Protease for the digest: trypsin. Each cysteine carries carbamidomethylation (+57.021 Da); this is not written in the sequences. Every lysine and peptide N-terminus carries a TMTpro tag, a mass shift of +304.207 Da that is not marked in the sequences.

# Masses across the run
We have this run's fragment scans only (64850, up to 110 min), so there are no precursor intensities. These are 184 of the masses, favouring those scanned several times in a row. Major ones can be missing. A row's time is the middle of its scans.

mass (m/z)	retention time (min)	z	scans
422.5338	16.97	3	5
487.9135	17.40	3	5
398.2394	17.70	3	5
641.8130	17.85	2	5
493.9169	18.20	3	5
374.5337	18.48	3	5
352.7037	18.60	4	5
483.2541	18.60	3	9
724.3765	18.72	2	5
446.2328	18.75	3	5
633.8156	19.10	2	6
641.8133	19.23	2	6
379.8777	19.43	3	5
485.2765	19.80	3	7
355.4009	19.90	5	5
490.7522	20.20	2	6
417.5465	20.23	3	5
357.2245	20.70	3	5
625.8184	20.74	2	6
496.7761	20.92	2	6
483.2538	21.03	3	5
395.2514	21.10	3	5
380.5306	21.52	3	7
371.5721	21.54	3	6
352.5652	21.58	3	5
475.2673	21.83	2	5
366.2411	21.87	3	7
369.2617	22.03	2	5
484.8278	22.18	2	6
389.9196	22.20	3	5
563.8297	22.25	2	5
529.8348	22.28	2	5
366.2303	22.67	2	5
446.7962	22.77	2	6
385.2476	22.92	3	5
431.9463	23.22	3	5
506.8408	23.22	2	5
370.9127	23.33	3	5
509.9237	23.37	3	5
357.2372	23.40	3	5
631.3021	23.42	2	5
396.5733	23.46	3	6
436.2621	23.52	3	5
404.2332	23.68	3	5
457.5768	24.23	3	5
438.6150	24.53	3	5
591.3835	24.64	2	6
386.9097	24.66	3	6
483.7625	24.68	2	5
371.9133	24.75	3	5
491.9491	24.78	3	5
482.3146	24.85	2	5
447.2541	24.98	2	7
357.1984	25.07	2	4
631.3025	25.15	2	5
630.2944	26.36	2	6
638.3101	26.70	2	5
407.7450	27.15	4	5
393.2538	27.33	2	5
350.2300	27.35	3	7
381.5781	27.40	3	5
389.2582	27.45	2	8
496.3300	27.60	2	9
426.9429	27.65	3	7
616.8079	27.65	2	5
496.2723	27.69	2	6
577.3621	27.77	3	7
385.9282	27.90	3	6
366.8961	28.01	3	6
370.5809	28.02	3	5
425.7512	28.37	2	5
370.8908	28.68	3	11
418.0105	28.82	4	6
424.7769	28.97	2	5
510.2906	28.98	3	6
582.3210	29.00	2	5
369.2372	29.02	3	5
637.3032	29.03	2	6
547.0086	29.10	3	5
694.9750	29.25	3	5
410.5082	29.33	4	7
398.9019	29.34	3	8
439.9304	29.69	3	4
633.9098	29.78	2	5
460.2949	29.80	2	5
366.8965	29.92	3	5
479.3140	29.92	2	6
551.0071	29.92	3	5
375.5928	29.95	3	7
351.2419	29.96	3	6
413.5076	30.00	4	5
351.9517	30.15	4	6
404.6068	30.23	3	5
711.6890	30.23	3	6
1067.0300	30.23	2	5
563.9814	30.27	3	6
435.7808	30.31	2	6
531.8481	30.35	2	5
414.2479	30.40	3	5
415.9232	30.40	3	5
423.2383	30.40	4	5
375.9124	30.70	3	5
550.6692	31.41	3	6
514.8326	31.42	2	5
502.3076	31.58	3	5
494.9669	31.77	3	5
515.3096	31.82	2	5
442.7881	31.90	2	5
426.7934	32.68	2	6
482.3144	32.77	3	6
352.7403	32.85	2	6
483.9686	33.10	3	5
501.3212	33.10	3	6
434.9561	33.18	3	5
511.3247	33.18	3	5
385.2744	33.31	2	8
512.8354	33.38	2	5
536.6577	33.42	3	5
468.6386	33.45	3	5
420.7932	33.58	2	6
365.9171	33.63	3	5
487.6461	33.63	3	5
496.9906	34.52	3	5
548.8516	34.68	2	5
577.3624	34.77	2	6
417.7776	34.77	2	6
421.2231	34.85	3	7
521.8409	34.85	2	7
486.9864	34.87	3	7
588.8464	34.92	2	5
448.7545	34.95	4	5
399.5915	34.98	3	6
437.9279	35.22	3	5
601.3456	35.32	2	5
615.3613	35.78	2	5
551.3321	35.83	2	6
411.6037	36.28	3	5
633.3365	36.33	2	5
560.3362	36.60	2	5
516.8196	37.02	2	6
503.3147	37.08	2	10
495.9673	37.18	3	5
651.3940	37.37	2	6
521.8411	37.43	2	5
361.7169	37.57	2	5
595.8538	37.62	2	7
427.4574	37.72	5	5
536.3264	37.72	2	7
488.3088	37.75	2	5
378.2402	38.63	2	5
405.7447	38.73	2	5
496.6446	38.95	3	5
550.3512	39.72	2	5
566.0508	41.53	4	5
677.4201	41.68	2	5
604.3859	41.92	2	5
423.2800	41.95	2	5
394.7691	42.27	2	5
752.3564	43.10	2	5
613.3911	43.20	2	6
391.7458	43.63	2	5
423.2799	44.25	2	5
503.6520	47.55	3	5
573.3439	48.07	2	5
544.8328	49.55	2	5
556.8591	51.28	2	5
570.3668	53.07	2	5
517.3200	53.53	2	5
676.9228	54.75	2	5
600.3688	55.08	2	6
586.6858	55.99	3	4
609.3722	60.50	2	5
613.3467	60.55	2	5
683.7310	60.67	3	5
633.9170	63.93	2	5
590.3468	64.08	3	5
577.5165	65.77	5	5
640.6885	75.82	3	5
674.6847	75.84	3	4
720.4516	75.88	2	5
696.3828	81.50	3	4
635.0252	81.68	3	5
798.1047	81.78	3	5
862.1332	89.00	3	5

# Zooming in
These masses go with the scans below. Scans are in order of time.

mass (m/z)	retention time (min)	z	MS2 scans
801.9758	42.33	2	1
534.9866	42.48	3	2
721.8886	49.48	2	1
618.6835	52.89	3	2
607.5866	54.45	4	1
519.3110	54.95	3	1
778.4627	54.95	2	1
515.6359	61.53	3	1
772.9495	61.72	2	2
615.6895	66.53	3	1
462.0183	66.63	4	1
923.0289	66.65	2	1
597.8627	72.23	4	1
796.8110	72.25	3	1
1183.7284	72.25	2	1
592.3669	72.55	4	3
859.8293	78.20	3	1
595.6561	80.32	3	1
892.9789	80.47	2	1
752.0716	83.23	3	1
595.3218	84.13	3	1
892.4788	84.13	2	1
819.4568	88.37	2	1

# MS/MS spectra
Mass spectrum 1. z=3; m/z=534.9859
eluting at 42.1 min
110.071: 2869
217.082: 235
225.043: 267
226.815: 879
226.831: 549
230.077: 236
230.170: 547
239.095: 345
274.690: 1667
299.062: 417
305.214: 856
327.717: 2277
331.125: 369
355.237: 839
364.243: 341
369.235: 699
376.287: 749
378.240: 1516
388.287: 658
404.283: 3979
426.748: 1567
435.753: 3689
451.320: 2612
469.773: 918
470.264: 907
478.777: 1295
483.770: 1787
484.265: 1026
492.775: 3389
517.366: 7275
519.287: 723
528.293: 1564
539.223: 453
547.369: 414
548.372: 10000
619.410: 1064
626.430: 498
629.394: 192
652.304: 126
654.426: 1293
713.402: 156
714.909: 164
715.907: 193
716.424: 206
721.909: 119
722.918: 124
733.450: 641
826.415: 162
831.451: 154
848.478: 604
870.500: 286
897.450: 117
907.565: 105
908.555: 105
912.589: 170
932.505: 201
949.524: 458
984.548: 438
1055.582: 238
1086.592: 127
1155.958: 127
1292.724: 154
First choice: VIHTDNAPK (almost certain)
Annotated peaks: 110.071 (immonium H); 217.082 (int TD); 230.077 (int DN); 274.690 (y2++); 305.214 (intact tag); 327.717 (b3++); 331.125 (int TDN); 369.235 (b4-H2O++); 376.287 (a1); 378.240 (b4++); 404.283 (b1); 426.748 (b5-H2O++); 435.753 (b5++); 451.320 (y1); 483.770 (b6-H2O++); 484.265 (b6-NH3++); 492.775 (b6++); 517.366 (b2); 519.287 (b7-H2O++); 528.293 (b7++); 548.372 (y2); 619.410 (y3); 626.430 (a3); 654.426 (b3); 716.424 (y4-NH3); 733.450 (y4); 831.451 (y5-NH3); 848.478 (y5); 870.500 (b5); 932.505 (y6-NH3); 949.524 (y6); 984.548 (b6); 1055.582 (b7); 1086.592 (y7)

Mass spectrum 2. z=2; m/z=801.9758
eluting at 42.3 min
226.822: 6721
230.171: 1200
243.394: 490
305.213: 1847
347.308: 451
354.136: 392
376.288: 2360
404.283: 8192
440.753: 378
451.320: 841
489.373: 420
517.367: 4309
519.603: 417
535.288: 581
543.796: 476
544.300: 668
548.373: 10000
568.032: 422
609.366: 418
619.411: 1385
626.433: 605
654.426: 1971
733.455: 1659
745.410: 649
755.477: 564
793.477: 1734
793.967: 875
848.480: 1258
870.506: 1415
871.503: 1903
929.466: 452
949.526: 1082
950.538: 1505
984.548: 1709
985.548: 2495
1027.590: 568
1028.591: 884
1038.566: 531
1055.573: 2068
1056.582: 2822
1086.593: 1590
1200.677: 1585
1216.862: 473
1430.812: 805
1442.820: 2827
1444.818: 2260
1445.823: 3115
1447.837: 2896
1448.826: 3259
The same neutral mass as scan 1, in a different charge state and at about the same time. Recurring here: that scan's b7, y1, y2, y3, y4, y5, y6 and y7.
First choice: VIHTDNAPK (almost certain)
Annotated peaks: 305.213 (intact tag); 376.288 (a1); 404.283 (b1); 451.320 (y1); 489.373 (a2); 517.367 (b2); 535.288 (y7-NH3++); 543.796 (y7++); 548.373 (y2); 619.411 (y3); 626.433 (a3); 654.426 (b3); 733.455 (y4); 755.477 (b4); 848.480 (y5); 870.506 (b5); 949.526 (y6); 984.548 (b6); 1027.590 (a7); 1038.566 (b7-NH3); 1055.573 (b7); 1086.593 (y7)

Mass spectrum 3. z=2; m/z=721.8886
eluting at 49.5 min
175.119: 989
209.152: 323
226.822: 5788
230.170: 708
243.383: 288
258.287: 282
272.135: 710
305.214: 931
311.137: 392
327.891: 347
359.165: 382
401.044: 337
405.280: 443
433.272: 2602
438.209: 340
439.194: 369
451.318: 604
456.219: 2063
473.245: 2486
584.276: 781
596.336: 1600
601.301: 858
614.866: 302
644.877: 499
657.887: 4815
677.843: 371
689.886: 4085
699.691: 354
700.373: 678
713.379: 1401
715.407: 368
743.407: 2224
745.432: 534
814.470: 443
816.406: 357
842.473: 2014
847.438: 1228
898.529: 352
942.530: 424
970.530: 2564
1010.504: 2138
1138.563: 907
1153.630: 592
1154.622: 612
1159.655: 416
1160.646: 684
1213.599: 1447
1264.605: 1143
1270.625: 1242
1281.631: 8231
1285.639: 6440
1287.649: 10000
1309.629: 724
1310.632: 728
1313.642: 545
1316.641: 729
First choice: QYFVQPSNR (almost certain)
Annotated peaks: 175.119 (y1); 272.135 (y2-NH3); 305.214 (intact tag); 359.165 (y3-NH3); 405.280 (a1); 433.272 (b1); 456.219 (y4-NH3); 473.245 (y4); 584.276 (y5-NH3); 596.336 (b2); 601.301 (y5); 700.373 (y6); 713.379 (prec-NH3++); 715.407 (a3); 743.407 (b3); 842.473 (b4); 847.438 (y7); 942.530 (a5); 970.530 (b5); 1010.504 (y8); 1154.622 (b7)

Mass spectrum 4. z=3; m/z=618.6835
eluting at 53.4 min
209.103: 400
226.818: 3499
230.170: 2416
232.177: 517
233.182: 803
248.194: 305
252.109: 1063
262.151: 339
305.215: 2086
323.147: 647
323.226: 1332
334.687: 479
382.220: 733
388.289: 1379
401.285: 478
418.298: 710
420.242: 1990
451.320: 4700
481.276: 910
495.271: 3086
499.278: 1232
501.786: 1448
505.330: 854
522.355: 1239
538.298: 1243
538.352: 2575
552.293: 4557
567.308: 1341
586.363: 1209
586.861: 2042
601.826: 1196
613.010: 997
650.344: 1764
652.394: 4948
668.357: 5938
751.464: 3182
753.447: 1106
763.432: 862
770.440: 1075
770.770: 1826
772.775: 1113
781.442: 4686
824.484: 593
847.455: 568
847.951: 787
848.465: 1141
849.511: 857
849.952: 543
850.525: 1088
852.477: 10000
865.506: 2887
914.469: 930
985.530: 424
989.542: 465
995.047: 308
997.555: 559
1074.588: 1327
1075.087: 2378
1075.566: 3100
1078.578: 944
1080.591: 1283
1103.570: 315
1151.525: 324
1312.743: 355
First choice: DFTIAHNVNSK (almost certain)
Annotated peaks: 209.103 (int AH); 252.109 (int HN); 305.215 (intact tag); 323.147 (int AHN); 420.242 (b1); 451.320 (y1); 495.271 (b6++); 501.786 (y6++); 538.352 (y2); 552.293 (b7++); 567.308 (b2); 601.826 (b8++); 613.010 (prec-NH3+++); 650.344 (b3-H2O); 652.394 (y3); 668.357 (b3); 751.464 (y4); 753.447 (a4); 763.432 (b4-H2O); 781.442 (b4); 824.484 (a5); 852.477 (b5); 865.506 (y5); 985.530 (y6-NH3); 989.542 (b6)

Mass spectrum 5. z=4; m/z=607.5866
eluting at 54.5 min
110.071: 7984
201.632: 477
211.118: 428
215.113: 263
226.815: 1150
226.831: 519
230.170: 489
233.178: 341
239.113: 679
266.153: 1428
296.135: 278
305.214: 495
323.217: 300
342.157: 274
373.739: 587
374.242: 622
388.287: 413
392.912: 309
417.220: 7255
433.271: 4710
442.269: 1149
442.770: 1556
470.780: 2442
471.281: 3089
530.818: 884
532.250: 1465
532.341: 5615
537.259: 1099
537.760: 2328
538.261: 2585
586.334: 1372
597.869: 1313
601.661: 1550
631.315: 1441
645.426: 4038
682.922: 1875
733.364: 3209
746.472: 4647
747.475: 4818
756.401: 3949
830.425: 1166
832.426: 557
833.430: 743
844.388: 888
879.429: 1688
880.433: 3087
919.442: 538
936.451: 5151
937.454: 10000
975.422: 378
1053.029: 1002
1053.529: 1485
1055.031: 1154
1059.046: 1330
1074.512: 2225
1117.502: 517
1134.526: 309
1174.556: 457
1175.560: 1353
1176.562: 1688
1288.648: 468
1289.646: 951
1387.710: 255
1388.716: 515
First choice: QKLESVAAMSQDEARR (highly likely)
Annotated peaks: 201.632 (y3++); 266.153 (y4++); 305.214 (intact tag); 433.271 (b1); 532.250 (y9++); 597.869 (b5++); 682.922 (b7++); 844.388 (y7-NH3); 975.422 (y8-NH3); 1117.502 (y10-NH3); 1134.526 (y10)
Likely interfering peptide: QVLTHGFTVDGQGR (3+, m/z 607.00): 417.220 (y4); 532.341 (b2); 631.315 (y6); 645.426 (b3); 746.472 (b4); 879.429 (y8); 936.451 (y9); 1174.556 (y11)

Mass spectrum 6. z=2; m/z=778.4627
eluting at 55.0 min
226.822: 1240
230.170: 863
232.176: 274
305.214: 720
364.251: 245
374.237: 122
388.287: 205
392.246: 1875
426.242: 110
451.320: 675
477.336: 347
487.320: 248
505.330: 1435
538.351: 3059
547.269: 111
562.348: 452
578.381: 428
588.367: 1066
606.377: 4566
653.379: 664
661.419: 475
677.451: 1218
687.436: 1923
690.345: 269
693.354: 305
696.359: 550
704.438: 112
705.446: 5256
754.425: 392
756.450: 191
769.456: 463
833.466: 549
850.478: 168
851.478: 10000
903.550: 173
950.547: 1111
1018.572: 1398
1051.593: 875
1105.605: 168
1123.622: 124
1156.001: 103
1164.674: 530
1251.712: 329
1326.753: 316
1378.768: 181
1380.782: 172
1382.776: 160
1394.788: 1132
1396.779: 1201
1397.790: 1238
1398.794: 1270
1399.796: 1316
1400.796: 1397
First choice: SLTVPTDSK (almost certain)
Annotated peaks: 305.214 (intact tag); 364.251 (a1); 392.246 (b1); 426.242 (y5++); 451.320 (y1); 477.336 (a2); 487.320 (b2-H2O); 505.330 (b2); 538.351 (y2); 578.381 (a3); 588.367 (b3-H2O); 606.377 (b3); 653.379 (y3); 677.451 (a4); 687.436 (b4-H2O); 705.446 (b4); 754.425 (y4); 769.456 (prec-H2O++); 833.466 (y5-H2O); 851.478 (y5); 903.550 (b6); 950.547 (y6); 1018.572 (b7); 1051.593 (y7); 1105.605 (b8); 1164.674 (y8)

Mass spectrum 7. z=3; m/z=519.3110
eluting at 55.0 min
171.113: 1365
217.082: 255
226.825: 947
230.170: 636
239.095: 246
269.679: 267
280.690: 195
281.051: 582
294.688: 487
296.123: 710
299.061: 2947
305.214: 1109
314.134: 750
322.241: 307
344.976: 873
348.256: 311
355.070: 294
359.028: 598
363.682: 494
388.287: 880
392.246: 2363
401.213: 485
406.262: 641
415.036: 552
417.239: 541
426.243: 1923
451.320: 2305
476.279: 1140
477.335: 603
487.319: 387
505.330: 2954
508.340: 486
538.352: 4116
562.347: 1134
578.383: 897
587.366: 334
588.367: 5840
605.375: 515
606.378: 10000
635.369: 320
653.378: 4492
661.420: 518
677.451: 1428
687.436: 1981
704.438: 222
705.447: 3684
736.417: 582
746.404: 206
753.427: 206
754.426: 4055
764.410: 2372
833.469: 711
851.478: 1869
The same neutral mass as scan 6, at another charge and at about the same time. Shared peaks include scan 6's b3, b4, y1, y2, y3, y4, y5 and y5++.
First choice: SLTVPTDSK (almost certain)
Annotated peaks: 217.082 (int TD); 269.679 (y2++); 296.123 (int PTD-H2O); 305.214 (intact tag); 314.134 (int PTD); 392.246 (b1); 417.239 (y5-H2O++); 426.243 (y5++); 451.320 (y1); 477.335 (a2); 487.319 (b2-H2O); 505.330 (b2); 538.352 (y2); 578.383 (a3); 588.367 (b3-H2O); 606.378 (b3); 635.369 (y3-H2O); 653.378 (y3); 677.451 (a4); 687.436 (b4-H2O); 705.447 (b4); 736.417 (y4-H2O); 754.426 (y4); 833.469 (y5-H2O); 851.478 (y5)

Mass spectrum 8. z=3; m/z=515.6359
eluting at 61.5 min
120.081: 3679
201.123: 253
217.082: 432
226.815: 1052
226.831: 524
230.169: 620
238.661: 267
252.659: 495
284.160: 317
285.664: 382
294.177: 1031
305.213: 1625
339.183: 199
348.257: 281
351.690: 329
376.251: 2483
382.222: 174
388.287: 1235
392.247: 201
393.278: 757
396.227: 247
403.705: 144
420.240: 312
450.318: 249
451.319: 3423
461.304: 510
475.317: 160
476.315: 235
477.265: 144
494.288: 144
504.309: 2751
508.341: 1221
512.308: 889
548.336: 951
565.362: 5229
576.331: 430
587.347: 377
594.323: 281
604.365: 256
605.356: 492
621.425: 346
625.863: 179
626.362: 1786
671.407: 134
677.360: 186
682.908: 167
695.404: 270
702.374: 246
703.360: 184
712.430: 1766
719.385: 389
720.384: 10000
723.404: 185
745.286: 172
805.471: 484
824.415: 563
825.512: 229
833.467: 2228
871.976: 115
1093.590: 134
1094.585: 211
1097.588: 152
First choice: AQTDLFNK (almost certain)
Annotated peaks: 120.081 (immonium F); 217.082 (int TD); 305.213 (intact tag); 348.257 (a1); 376.251 (b1); 451.319 (y1); 476.315 (a2); 504.309 (b2); 548.336 (y2-NH3); 565.362 (y2); 587.347 (b3-H2O); 605.356 (b3); 695.404 (y3-NH3); 702.374 (b4-H2O); 703.360 (b4-NH3); 712.430 (y3); 720.384 (b4); 805.471 (a5); 825.512 (y4); 833.467 (b5); 1094.585 (b7)
Likely interfering peptide: SMATEVIGK (3+, m/z 515.31): 508.341 (y2); 594.323 (b3); 621.425 (y3); 824.415 (b5); 1093.590 (b8)

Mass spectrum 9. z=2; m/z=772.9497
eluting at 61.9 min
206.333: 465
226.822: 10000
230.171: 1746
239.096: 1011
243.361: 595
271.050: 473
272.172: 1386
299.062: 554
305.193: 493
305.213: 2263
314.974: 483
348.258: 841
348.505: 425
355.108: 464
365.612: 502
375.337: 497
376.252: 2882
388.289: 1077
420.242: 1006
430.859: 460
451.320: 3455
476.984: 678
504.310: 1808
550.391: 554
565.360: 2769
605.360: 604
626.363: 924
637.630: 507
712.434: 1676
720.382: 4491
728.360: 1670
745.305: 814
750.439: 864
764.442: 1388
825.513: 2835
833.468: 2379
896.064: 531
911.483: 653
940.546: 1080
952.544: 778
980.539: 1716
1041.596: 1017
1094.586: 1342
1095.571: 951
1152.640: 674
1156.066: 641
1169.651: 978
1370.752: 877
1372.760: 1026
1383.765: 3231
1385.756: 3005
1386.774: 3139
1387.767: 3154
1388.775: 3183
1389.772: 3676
The same neutral mass as scan 8, in a different charge state and at about the same time. Recurring here: scan 8's b3, b4, b5, b7, y1, y2, y3 and y4.
First choice: AQTDLFNK (almost certain)
Annotated peaks: 305.213 (intact tag); 348.258 (a1); 376.252 (b1); 451.320 (y1); 504.310 (b2); 565.360 (y2); 605.360 (b3); 712.434 (y3); 720.382 (b4); 764.442 (prec-NH3++); 825.513 (y4); 833.468 (b5); 940.546 (y5); 952.544 (a6); 980.539 (b6); 1041.596 (y6); 1094.586 (b7); 1169.651 (y7)

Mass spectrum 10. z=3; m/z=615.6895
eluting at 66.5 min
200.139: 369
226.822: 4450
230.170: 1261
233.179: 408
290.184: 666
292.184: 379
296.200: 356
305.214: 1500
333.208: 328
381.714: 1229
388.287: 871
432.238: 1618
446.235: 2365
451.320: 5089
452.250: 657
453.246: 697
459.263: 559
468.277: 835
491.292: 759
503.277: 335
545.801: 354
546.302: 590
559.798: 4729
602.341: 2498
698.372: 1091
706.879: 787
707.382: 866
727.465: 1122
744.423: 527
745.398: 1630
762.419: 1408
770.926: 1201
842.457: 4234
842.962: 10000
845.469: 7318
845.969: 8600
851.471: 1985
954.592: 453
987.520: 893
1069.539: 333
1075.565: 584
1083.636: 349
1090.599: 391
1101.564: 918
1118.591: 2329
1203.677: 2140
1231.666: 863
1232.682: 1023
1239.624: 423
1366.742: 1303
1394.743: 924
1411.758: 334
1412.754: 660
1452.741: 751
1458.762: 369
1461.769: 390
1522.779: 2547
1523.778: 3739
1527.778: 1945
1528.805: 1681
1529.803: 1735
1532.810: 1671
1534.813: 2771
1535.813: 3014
First choice: WRDEINIYK (almost certain)
Annotated peaks: 305.214 (intact tag); 381.714 (b3++); 446.235 (b4++); 451.320 (y1); 491.292 (b1); 559.798 (b6++); 727.465 (y3); 745.398 (b3-NH3); 762.419 (b3); 954.592 (y5); 987.520 (b5-NH3); 1083.636 (y6); 1090.599 (a6); 1101.564 (b6-NH3); 1118.591 (b6); 1203.677 (a7); 1231.666 (b7); 1366.742 (a8); 1394.743 (b8)

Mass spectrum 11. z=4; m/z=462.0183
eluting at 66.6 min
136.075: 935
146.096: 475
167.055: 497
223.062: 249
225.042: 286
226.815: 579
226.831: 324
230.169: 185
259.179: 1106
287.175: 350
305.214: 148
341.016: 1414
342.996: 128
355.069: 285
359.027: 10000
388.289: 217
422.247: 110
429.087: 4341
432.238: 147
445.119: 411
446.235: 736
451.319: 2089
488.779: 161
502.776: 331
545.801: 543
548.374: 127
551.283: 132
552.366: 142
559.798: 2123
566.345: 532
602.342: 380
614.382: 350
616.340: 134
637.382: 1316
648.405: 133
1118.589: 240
Same neutral mass as scan 10, in a different charge state and at about the same time. Shared peaks include scan 10's b4++, b6, b6++ and y1.
First choice: WRDEINIYK (almost certain)
Annotated peaks: 136.075 (immonium Y); 305.214 (intact tag); 446.235 (b4++); 451.319 (y1); 502.776 (b5++); 551.283 (b6-NH3++); 559.798 (b6++); 614.382 (y2); 616.340 (b7++); 1118.589 (b6)

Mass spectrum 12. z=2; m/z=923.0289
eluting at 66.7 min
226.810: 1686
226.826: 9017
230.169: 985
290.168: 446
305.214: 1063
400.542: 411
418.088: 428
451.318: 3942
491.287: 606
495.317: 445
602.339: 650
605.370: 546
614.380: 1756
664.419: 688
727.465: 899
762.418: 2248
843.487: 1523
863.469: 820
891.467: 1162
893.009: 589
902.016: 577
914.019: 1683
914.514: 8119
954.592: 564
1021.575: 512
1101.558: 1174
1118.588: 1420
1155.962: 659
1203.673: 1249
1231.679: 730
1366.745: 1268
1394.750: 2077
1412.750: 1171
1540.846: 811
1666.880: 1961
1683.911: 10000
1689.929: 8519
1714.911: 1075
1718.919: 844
The same neutral mass as scan 11, at another charge and at about the same time. The peaks in common include that scan's b6, y1 and y2.
First choice: WRDEINIYK (almost certain)
Annotated peaks: 305.214 (intact tag); 451.318 (y1); 491.287 (b1); 614.380 (y2); 727.465 (y3); 762.418 (b3); 863.469 (a4); 891.467 (b4); 914.019 (prec-H2O++); 914.514 (prec-NH3++); 954.592 (y5); 1101.558 (b6-NH3); 1118.588 (b6); 1203.673 (a7); 1231.679 (b7)

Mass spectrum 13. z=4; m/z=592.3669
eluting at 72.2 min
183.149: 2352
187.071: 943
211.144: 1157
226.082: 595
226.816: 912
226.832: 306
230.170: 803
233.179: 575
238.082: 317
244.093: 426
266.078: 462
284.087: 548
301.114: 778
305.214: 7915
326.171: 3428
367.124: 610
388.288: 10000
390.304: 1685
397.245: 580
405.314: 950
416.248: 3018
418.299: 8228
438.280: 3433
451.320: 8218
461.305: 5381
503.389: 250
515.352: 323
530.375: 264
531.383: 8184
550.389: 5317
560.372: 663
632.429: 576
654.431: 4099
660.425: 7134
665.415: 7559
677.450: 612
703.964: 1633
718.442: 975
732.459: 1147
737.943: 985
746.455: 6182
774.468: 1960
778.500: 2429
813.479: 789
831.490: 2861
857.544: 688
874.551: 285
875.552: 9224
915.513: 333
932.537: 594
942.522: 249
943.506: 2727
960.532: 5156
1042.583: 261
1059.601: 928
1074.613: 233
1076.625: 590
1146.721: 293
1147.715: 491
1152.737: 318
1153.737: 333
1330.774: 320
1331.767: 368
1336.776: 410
First choice: ILENGEVKPLDVK (almost certain)
Annotated peaks: 183.149 (int PL-CO); 187.071 (int GE); 211.144 (int PL); 226.082 (int EN-H2O); 244.093 (int EN); 301.114 (int ENG); 305.214 (intact tag); 326.171 (int PLD); 390.304 (a1); 418.299 (b1); 438.280 (y5++); 451.320 (y1); 503.389 (a2); 531.383 (b2); 550.389 (y2); 632.429 (a3); 654.431 (y6++); 660.425 (b3); 665.415 (y3); 703.964 (y7++); 718.442 (int GEVK); 737.943 (b8-NH3++); 746.455 (b8++); 774.468 (b4); 778.500 (y4); 813.479 (b5-H2O); 831.490 (b5); 857.544 (y5-H2O); 875.552 (y5); 932.537 (a6); 942.522 (b6-H2O); 943.506 (b6-NH3); 960.532 (b6); 1042.583 (b7-NH3); 1059.601 (b7)

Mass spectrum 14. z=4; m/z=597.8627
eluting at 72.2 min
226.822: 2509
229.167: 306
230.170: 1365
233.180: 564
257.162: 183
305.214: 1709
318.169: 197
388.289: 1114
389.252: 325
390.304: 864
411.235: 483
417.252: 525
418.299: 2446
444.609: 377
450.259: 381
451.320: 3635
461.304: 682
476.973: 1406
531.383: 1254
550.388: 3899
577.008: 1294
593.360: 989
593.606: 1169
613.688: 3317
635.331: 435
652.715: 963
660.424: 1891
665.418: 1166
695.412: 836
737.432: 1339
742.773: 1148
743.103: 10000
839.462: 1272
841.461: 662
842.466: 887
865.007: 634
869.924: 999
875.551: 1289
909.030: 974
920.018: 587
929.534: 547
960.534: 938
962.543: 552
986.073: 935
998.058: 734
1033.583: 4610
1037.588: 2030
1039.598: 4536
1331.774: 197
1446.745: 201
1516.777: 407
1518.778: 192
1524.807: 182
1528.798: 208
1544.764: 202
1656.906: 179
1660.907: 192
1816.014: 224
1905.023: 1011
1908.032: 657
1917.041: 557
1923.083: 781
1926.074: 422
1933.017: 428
First choice: not identified

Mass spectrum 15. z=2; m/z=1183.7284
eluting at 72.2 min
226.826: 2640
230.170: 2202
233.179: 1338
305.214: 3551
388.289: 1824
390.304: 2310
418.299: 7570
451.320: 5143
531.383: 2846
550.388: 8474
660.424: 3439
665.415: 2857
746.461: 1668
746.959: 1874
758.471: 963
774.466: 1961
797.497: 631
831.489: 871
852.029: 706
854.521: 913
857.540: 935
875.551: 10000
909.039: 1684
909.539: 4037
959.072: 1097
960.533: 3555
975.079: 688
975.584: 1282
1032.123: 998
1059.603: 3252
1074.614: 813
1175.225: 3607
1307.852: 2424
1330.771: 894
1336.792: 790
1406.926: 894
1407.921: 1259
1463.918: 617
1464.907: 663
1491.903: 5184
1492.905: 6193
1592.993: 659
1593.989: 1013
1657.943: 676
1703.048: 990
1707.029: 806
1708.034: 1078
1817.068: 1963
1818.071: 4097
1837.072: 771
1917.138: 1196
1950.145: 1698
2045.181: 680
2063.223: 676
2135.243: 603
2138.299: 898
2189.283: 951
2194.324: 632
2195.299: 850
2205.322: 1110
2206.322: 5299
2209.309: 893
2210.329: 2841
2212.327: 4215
The same neutral mass as scan 13, at another charge and at about the same time. Recurring here: scan 13's b5, b6, b7, b8++, y1, y2, y3 and y5.
First choice: ILENGEVKPLDVK (almost certain)
Annotated peaks: 305.214 (intact tag); 390.304 (a1); 418.299 (b1); 451.320 (y1); 531.383 (b2); 550.388 (y2); 660.424 (b3); 665.415 (y3); 746.461 (b8++); 746.959 (b8++ 13C); 758.471 (int EVKP); 774.466 (b4); 831.489 (b5); 857.540 (y5-H2O); 875.551 (y5); 909.039 (b11++); 909.539 (y11-H2O++); 960.533 (b6); 975.079 (y12++); 975.584 (y12++ 13C); 1059.603 (b7); 1307.852 (y6); 1406.926 (y7); 1407.921 (y7 13C); 1491.903 (b8); 1492.905 (b8 13C); 1592.993 (y9); 1593.989 (y9 13C); 1707.029 (y10); 1708.034 (y10 13C); 1817.068 (b11); 1818.071 (y11-H2O)

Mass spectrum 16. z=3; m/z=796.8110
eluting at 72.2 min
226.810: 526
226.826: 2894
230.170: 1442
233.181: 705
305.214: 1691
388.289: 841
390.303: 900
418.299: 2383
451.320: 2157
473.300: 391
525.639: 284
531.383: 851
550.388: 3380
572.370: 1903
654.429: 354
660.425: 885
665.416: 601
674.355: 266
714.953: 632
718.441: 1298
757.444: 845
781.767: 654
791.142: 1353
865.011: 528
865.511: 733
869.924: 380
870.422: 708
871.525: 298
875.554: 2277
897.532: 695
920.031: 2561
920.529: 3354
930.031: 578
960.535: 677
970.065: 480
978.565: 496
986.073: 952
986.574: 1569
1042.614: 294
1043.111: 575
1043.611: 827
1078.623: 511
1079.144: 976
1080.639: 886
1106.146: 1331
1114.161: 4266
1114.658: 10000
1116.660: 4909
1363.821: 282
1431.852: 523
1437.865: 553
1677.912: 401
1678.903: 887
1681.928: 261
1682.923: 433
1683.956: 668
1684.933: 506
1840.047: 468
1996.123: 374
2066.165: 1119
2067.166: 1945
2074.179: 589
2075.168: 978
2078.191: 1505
Relative to scan 15, this peptide measures about 21.97 Da heavier. Recurring here: that scan's b1, b2, b3, b6, y1 and y2. Shifted by that mass, divided by the ion's charge: that scan's b11++ to 920.031, y5 to 897.532, y12++ to 986.073.
First choice: ILENGEVKPLDVK and a sodium ion in place of a proton (+21.982 Da), position not fixed by the fragments (highly likely)
Annotated peaks: 305.214 (intact tag); 390.303 (a1); 418.299 (b1); 451.320 (y1); 531.383 (b2); 550.388 (y2); 660.425 (b3); 665.416 (y6++); 714.953 (y7++); 718.441 (int GEVK); 757.444 (b4-NH3); 791.142 (prec-NH3+++); 865.011 (y10++); 865.511 (y10++ 13C); 897.532 (y5); 920.031 (b11++); 920.529 (y11-H2O++); 960.535 (b6); 986.073 (y12++); 986.574 (y12++ 13C); 1840.047 (y11-H2O)

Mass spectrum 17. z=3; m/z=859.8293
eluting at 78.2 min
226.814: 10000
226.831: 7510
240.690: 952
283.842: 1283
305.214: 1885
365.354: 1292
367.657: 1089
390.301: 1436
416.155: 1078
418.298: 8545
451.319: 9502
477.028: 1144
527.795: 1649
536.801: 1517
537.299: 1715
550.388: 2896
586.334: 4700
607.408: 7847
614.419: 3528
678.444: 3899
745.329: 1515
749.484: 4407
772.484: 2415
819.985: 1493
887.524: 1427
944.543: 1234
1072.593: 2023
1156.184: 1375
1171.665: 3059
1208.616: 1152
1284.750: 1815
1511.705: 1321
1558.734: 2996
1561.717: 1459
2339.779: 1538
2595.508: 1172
First choice: LPVGTN[Deamidated]GQVLTADSAVAAGVK (almost certain)
Annotated peaks: 305.214 (intact tag); 390.301 (a1); 418.298 (b1); 451.319 (y1); 550.388 (y2); 607.408 (y3); 614.419 (b3); 678.444 (y4); 749.484 (y5); 772.484 (b5); 887.524 (b6); 944.543 (b7); 1072.593 (b8); 1171.665 (b9); 1284.750 (b10)

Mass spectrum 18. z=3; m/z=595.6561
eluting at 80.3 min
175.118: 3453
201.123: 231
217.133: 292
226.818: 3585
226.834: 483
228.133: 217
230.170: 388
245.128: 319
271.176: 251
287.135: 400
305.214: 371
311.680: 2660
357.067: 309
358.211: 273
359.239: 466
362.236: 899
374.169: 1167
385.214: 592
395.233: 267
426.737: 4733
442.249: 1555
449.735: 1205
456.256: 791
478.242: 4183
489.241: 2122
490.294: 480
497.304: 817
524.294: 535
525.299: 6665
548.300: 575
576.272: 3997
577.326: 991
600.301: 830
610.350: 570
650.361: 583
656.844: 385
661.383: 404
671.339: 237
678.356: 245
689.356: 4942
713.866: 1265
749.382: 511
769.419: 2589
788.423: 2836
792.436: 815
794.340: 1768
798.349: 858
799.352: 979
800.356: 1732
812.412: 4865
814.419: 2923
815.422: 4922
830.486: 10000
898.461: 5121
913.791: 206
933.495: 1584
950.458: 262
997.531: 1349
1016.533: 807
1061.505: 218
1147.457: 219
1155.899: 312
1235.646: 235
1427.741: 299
First choice: GYPFEVVLSGQER (almost certain)
Annotated peaks: 175.118 (y1); 287.135 (y2-NH3); 305.214 (intact tag); 362.236 (b1); 374.169 (int PFE); 489.241 (y4); 497.304 (a2); 525.299 (b2); 576.272 (y5); 671.339 (y6-H2O); 689.356 (y6); 769.419 (b4); 788.423 (y7); 898.461 (b5); 997.531 (b6); 1016.533 (y9)

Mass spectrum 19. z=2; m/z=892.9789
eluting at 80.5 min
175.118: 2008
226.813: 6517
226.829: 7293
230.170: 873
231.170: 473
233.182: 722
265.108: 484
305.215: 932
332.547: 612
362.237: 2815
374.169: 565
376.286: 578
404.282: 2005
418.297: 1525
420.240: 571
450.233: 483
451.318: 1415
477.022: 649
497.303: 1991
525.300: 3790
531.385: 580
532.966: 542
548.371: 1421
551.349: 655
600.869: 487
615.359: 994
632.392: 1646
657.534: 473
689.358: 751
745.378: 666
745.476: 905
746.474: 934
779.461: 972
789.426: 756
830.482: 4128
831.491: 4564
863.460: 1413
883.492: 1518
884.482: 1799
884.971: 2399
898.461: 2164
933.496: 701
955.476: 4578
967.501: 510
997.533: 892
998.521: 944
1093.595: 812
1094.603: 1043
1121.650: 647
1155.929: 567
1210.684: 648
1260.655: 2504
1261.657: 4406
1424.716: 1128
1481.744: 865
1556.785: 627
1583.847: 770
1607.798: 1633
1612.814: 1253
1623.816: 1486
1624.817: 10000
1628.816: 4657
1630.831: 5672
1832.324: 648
Same neutral mass as scan 18, in a different charge state and at about the same time. Shared peaks include that scan's b1, b2, b5, b6, y1 and y6.
First choice: GYPFEVVLSGQER (almost certain)
Annotated peaks: 175.118 (y1); 305.215 (intact tag); 362.237 (b1); 497.303 (a2); 525.300 (b2); 689.358 (y6); 898.461 (b5); 997.533 (b6); 998.521 (y9-H2O); 1260.655 (y11)

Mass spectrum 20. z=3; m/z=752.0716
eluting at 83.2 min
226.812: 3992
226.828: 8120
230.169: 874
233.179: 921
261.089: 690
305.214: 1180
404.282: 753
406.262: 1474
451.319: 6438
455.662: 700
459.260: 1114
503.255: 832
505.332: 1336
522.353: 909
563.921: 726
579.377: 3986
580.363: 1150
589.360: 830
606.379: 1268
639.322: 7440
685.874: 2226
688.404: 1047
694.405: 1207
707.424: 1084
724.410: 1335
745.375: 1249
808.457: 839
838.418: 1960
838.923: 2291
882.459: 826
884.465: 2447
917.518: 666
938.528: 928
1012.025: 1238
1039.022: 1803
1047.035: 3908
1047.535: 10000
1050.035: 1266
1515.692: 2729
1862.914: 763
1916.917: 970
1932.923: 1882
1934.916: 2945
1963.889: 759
First choice: TVTYDFERLMDGAK (almost certain)
Annotated peaks: 305.214 (intact tag); 406.262 (b1); 451.319 (y1); 505.332 (b2); 522.353 (y2); 579.377 (y3); 606.379 (b3); 685.874 (y9++); 694.405 (y4); 838.418 (b11++); 838.923 (b11++ 13C); 884.465 (b5); 938.528 (y6)

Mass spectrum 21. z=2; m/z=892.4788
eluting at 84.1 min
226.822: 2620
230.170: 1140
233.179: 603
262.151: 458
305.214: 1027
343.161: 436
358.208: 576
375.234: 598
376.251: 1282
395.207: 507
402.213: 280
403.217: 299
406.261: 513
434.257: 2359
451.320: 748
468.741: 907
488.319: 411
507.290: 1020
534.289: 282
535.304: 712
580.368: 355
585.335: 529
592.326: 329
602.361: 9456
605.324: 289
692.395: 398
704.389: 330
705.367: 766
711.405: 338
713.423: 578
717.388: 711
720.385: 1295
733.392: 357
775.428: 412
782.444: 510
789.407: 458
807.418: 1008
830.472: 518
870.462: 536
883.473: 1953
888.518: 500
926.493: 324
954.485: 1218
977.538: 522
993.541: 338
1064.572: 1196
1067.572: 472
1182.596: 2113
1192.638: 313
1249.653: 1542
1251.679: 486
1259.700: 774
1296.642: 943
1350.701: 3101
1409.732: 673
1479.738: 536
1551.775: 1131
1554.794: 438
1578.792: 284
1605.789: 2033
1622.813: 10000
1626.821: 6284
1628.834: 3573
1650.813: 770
First choice: ETGQSFLDNILSR (almost certain)
Annotated peaks: 262.151 (y2); 305.214 (intact tag); 343.161 (int LDN); 358.208 (y3-NH3); 375.234 (y3); 406.261 (a1); 434.257 (b1); 488.319 (y4); 535.304 (b2); 585.335 (y5-NH3); 592.326 (b3); 602.361 (y5); 692.395 (a4); 717.388 (y6); 720.385 (b4); 789.407 (b5-H2O); 807.418 (b5); 830.472 (y7); 883.473 (prec-H2O++); 926.493 (a6); 954.485 (b6); 977.538 (y8); 1064.572 (y9); 1067.572 (b7); 1182.596 (b8); 1192.638 (y10); 1249.653 (y11); 1296.642 (b9); 1350.701 (y12); 1409.732 (b10)
Likely interfering peptide: AMPELFKPEEIAMEK (3+, m/z 892.51): 451.320 (y1); 507.290 (b2); 711.405 (y3); 733.392 (b4); 782.444 (y4); 993.541 (b6)

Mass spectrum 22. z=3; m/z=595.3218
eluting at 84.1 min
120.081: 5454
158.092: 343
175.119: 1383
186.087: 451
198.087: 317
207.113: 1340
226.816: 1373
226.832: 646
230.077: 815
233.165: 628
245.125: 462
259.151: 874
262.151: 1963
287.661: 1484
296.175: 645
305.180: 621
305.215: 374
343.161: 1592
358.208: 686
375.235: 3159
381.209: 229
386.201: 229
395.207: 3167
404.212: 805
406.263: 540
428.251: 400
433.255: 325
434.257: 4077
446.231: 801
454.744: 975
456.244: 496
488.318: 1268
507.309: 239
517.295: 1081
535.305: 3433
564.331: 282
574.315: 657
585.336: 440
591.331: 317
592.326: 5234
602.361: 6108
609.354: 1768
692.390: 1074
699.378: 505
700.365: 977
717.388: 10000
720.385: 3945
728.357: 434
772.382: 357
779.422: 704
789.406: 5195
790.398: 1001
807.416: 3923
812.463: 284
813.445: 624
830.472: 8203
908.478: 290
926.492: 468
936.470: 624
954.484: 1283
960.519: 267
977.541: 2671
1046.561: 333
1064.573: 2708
Same neutral mass as scan 21, in a different charge state and at about the same time. Recurring here: scan 21's y2, y3, y4, y5, y6, y7, y8 and y9.
First choice: ETGQSFLDNILSR (almost certain)
Annotated peaks: 120.081 (immonium F); 158.092 (y1-NH3); 175.119 (y1); 186.087 (int GQ); 230.077 (int DN); 245.125 (y2-NH3); 262.151 (y2); 305.215 (intact tag); 343.161 (int LDN); 358.208 (y3-NH3); 375.235 (y3); 406.263 (a1); 428.251 (int NILS); 434.257 (b1); 456.244 (int LDNI); 488.318 (y4); 507.309 (a2); 517.295 (b2-H2O); 535.305 (b2); 564.331 (a3); 574.315 (b3-H2O); 585.336 (y5-NH3); 592.326 (b3); 602.361 (y5); 692.390 (a4); 699.378 (y6-H2O); 700.365 (y6-NH3); 717.388 (y6); 720.385 (b4); 779.422 (a5); 789.406 (b5-H2O); 807.416 (b5); 812.463 (y7-H2O); 813.445 (y7-NH3); 830.472 (y7); 926.492 (a6); 936.470 (b6-H2O); 954.484 (b6); 960.519 (y8-NH3); 977.541 (y8); 1046.561 (y9-H2O); 1064.573 (y9)

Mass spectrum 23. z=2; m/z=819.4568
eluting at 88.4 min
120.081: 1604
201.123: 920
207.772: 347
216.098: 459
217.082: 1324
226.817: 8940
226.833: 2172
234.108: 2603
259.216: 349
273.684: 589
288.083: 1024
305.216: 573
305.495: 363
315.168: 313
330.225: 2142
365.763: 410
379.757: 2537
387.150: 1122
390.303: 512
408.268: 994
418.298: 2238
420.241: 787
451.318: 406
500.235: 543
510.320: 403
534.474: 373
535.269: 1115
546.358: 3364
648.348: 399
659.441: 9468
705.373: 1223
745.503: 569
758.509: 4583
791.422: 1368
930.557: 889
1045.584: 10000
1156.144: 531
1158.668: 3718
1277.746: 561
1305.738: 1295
First choice: IQLVGDDLFVTN (almost certain)
Annotated peaks: 120.081 (immonium F); 201.123 (int VT); 216.098 (y2-H2O); 217.082 (y2-NH3); 234.108 (y2); 288.083 (int GDD); 305.216 (intact tag); 315.168 (y3-H2O); 387.150 (int VGDD); 390.303 (a1); 418.298 (b1); 546.358 (b2); 659.441 (b3); 758.509 (b4); 930.557 (b6); 1045.584 (b7); 1158.668 (b8); 1277.746 (a9); 1305.738 (b9)

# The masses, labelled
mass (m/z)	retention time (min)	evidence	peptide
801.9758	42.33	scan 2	VIHTDNAPK
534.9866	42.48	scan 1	VIHTDNAPK
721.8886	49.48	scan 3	QYFVQPSNR
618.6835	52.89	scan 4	DFTIAHNVNSK
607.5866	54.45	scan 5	QKLESVAAMSQDEARR
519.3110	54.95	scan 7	SLTVPTDSK
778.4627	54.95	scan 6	SLTVPTDSK
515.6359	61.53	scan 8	AQTDLFNK
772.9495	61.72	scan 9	AQTDLFNK
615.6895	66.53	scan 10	WRDEINIYK
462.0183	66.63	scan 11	WRDEINIYK
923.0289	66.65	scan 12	WRDEINIYK
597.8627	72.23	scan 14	unassigned
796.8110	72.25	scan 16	ILENGEVKPLDVK with a sodium ion in place of a proton (+21.982 Da) (unlocalised)
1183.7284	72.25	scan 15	ILENGEVKPLDVK
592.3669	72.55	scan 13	ILENGEVKPLDVK
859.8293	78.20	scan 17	LPVGTN[Deamidated]GQVLTADSAVAAGVK
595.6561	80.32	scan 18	GYPFEVVLSGQER
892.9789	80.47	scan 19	GYPFEVVLSGQER
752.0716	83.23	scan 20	TVTYDFERLMDGAK
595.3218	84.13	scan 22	ETGQSFLDNILSR
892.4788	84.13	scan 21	ETGQSFLDNILSR
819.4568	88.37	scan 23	IQLVGDDLFVTN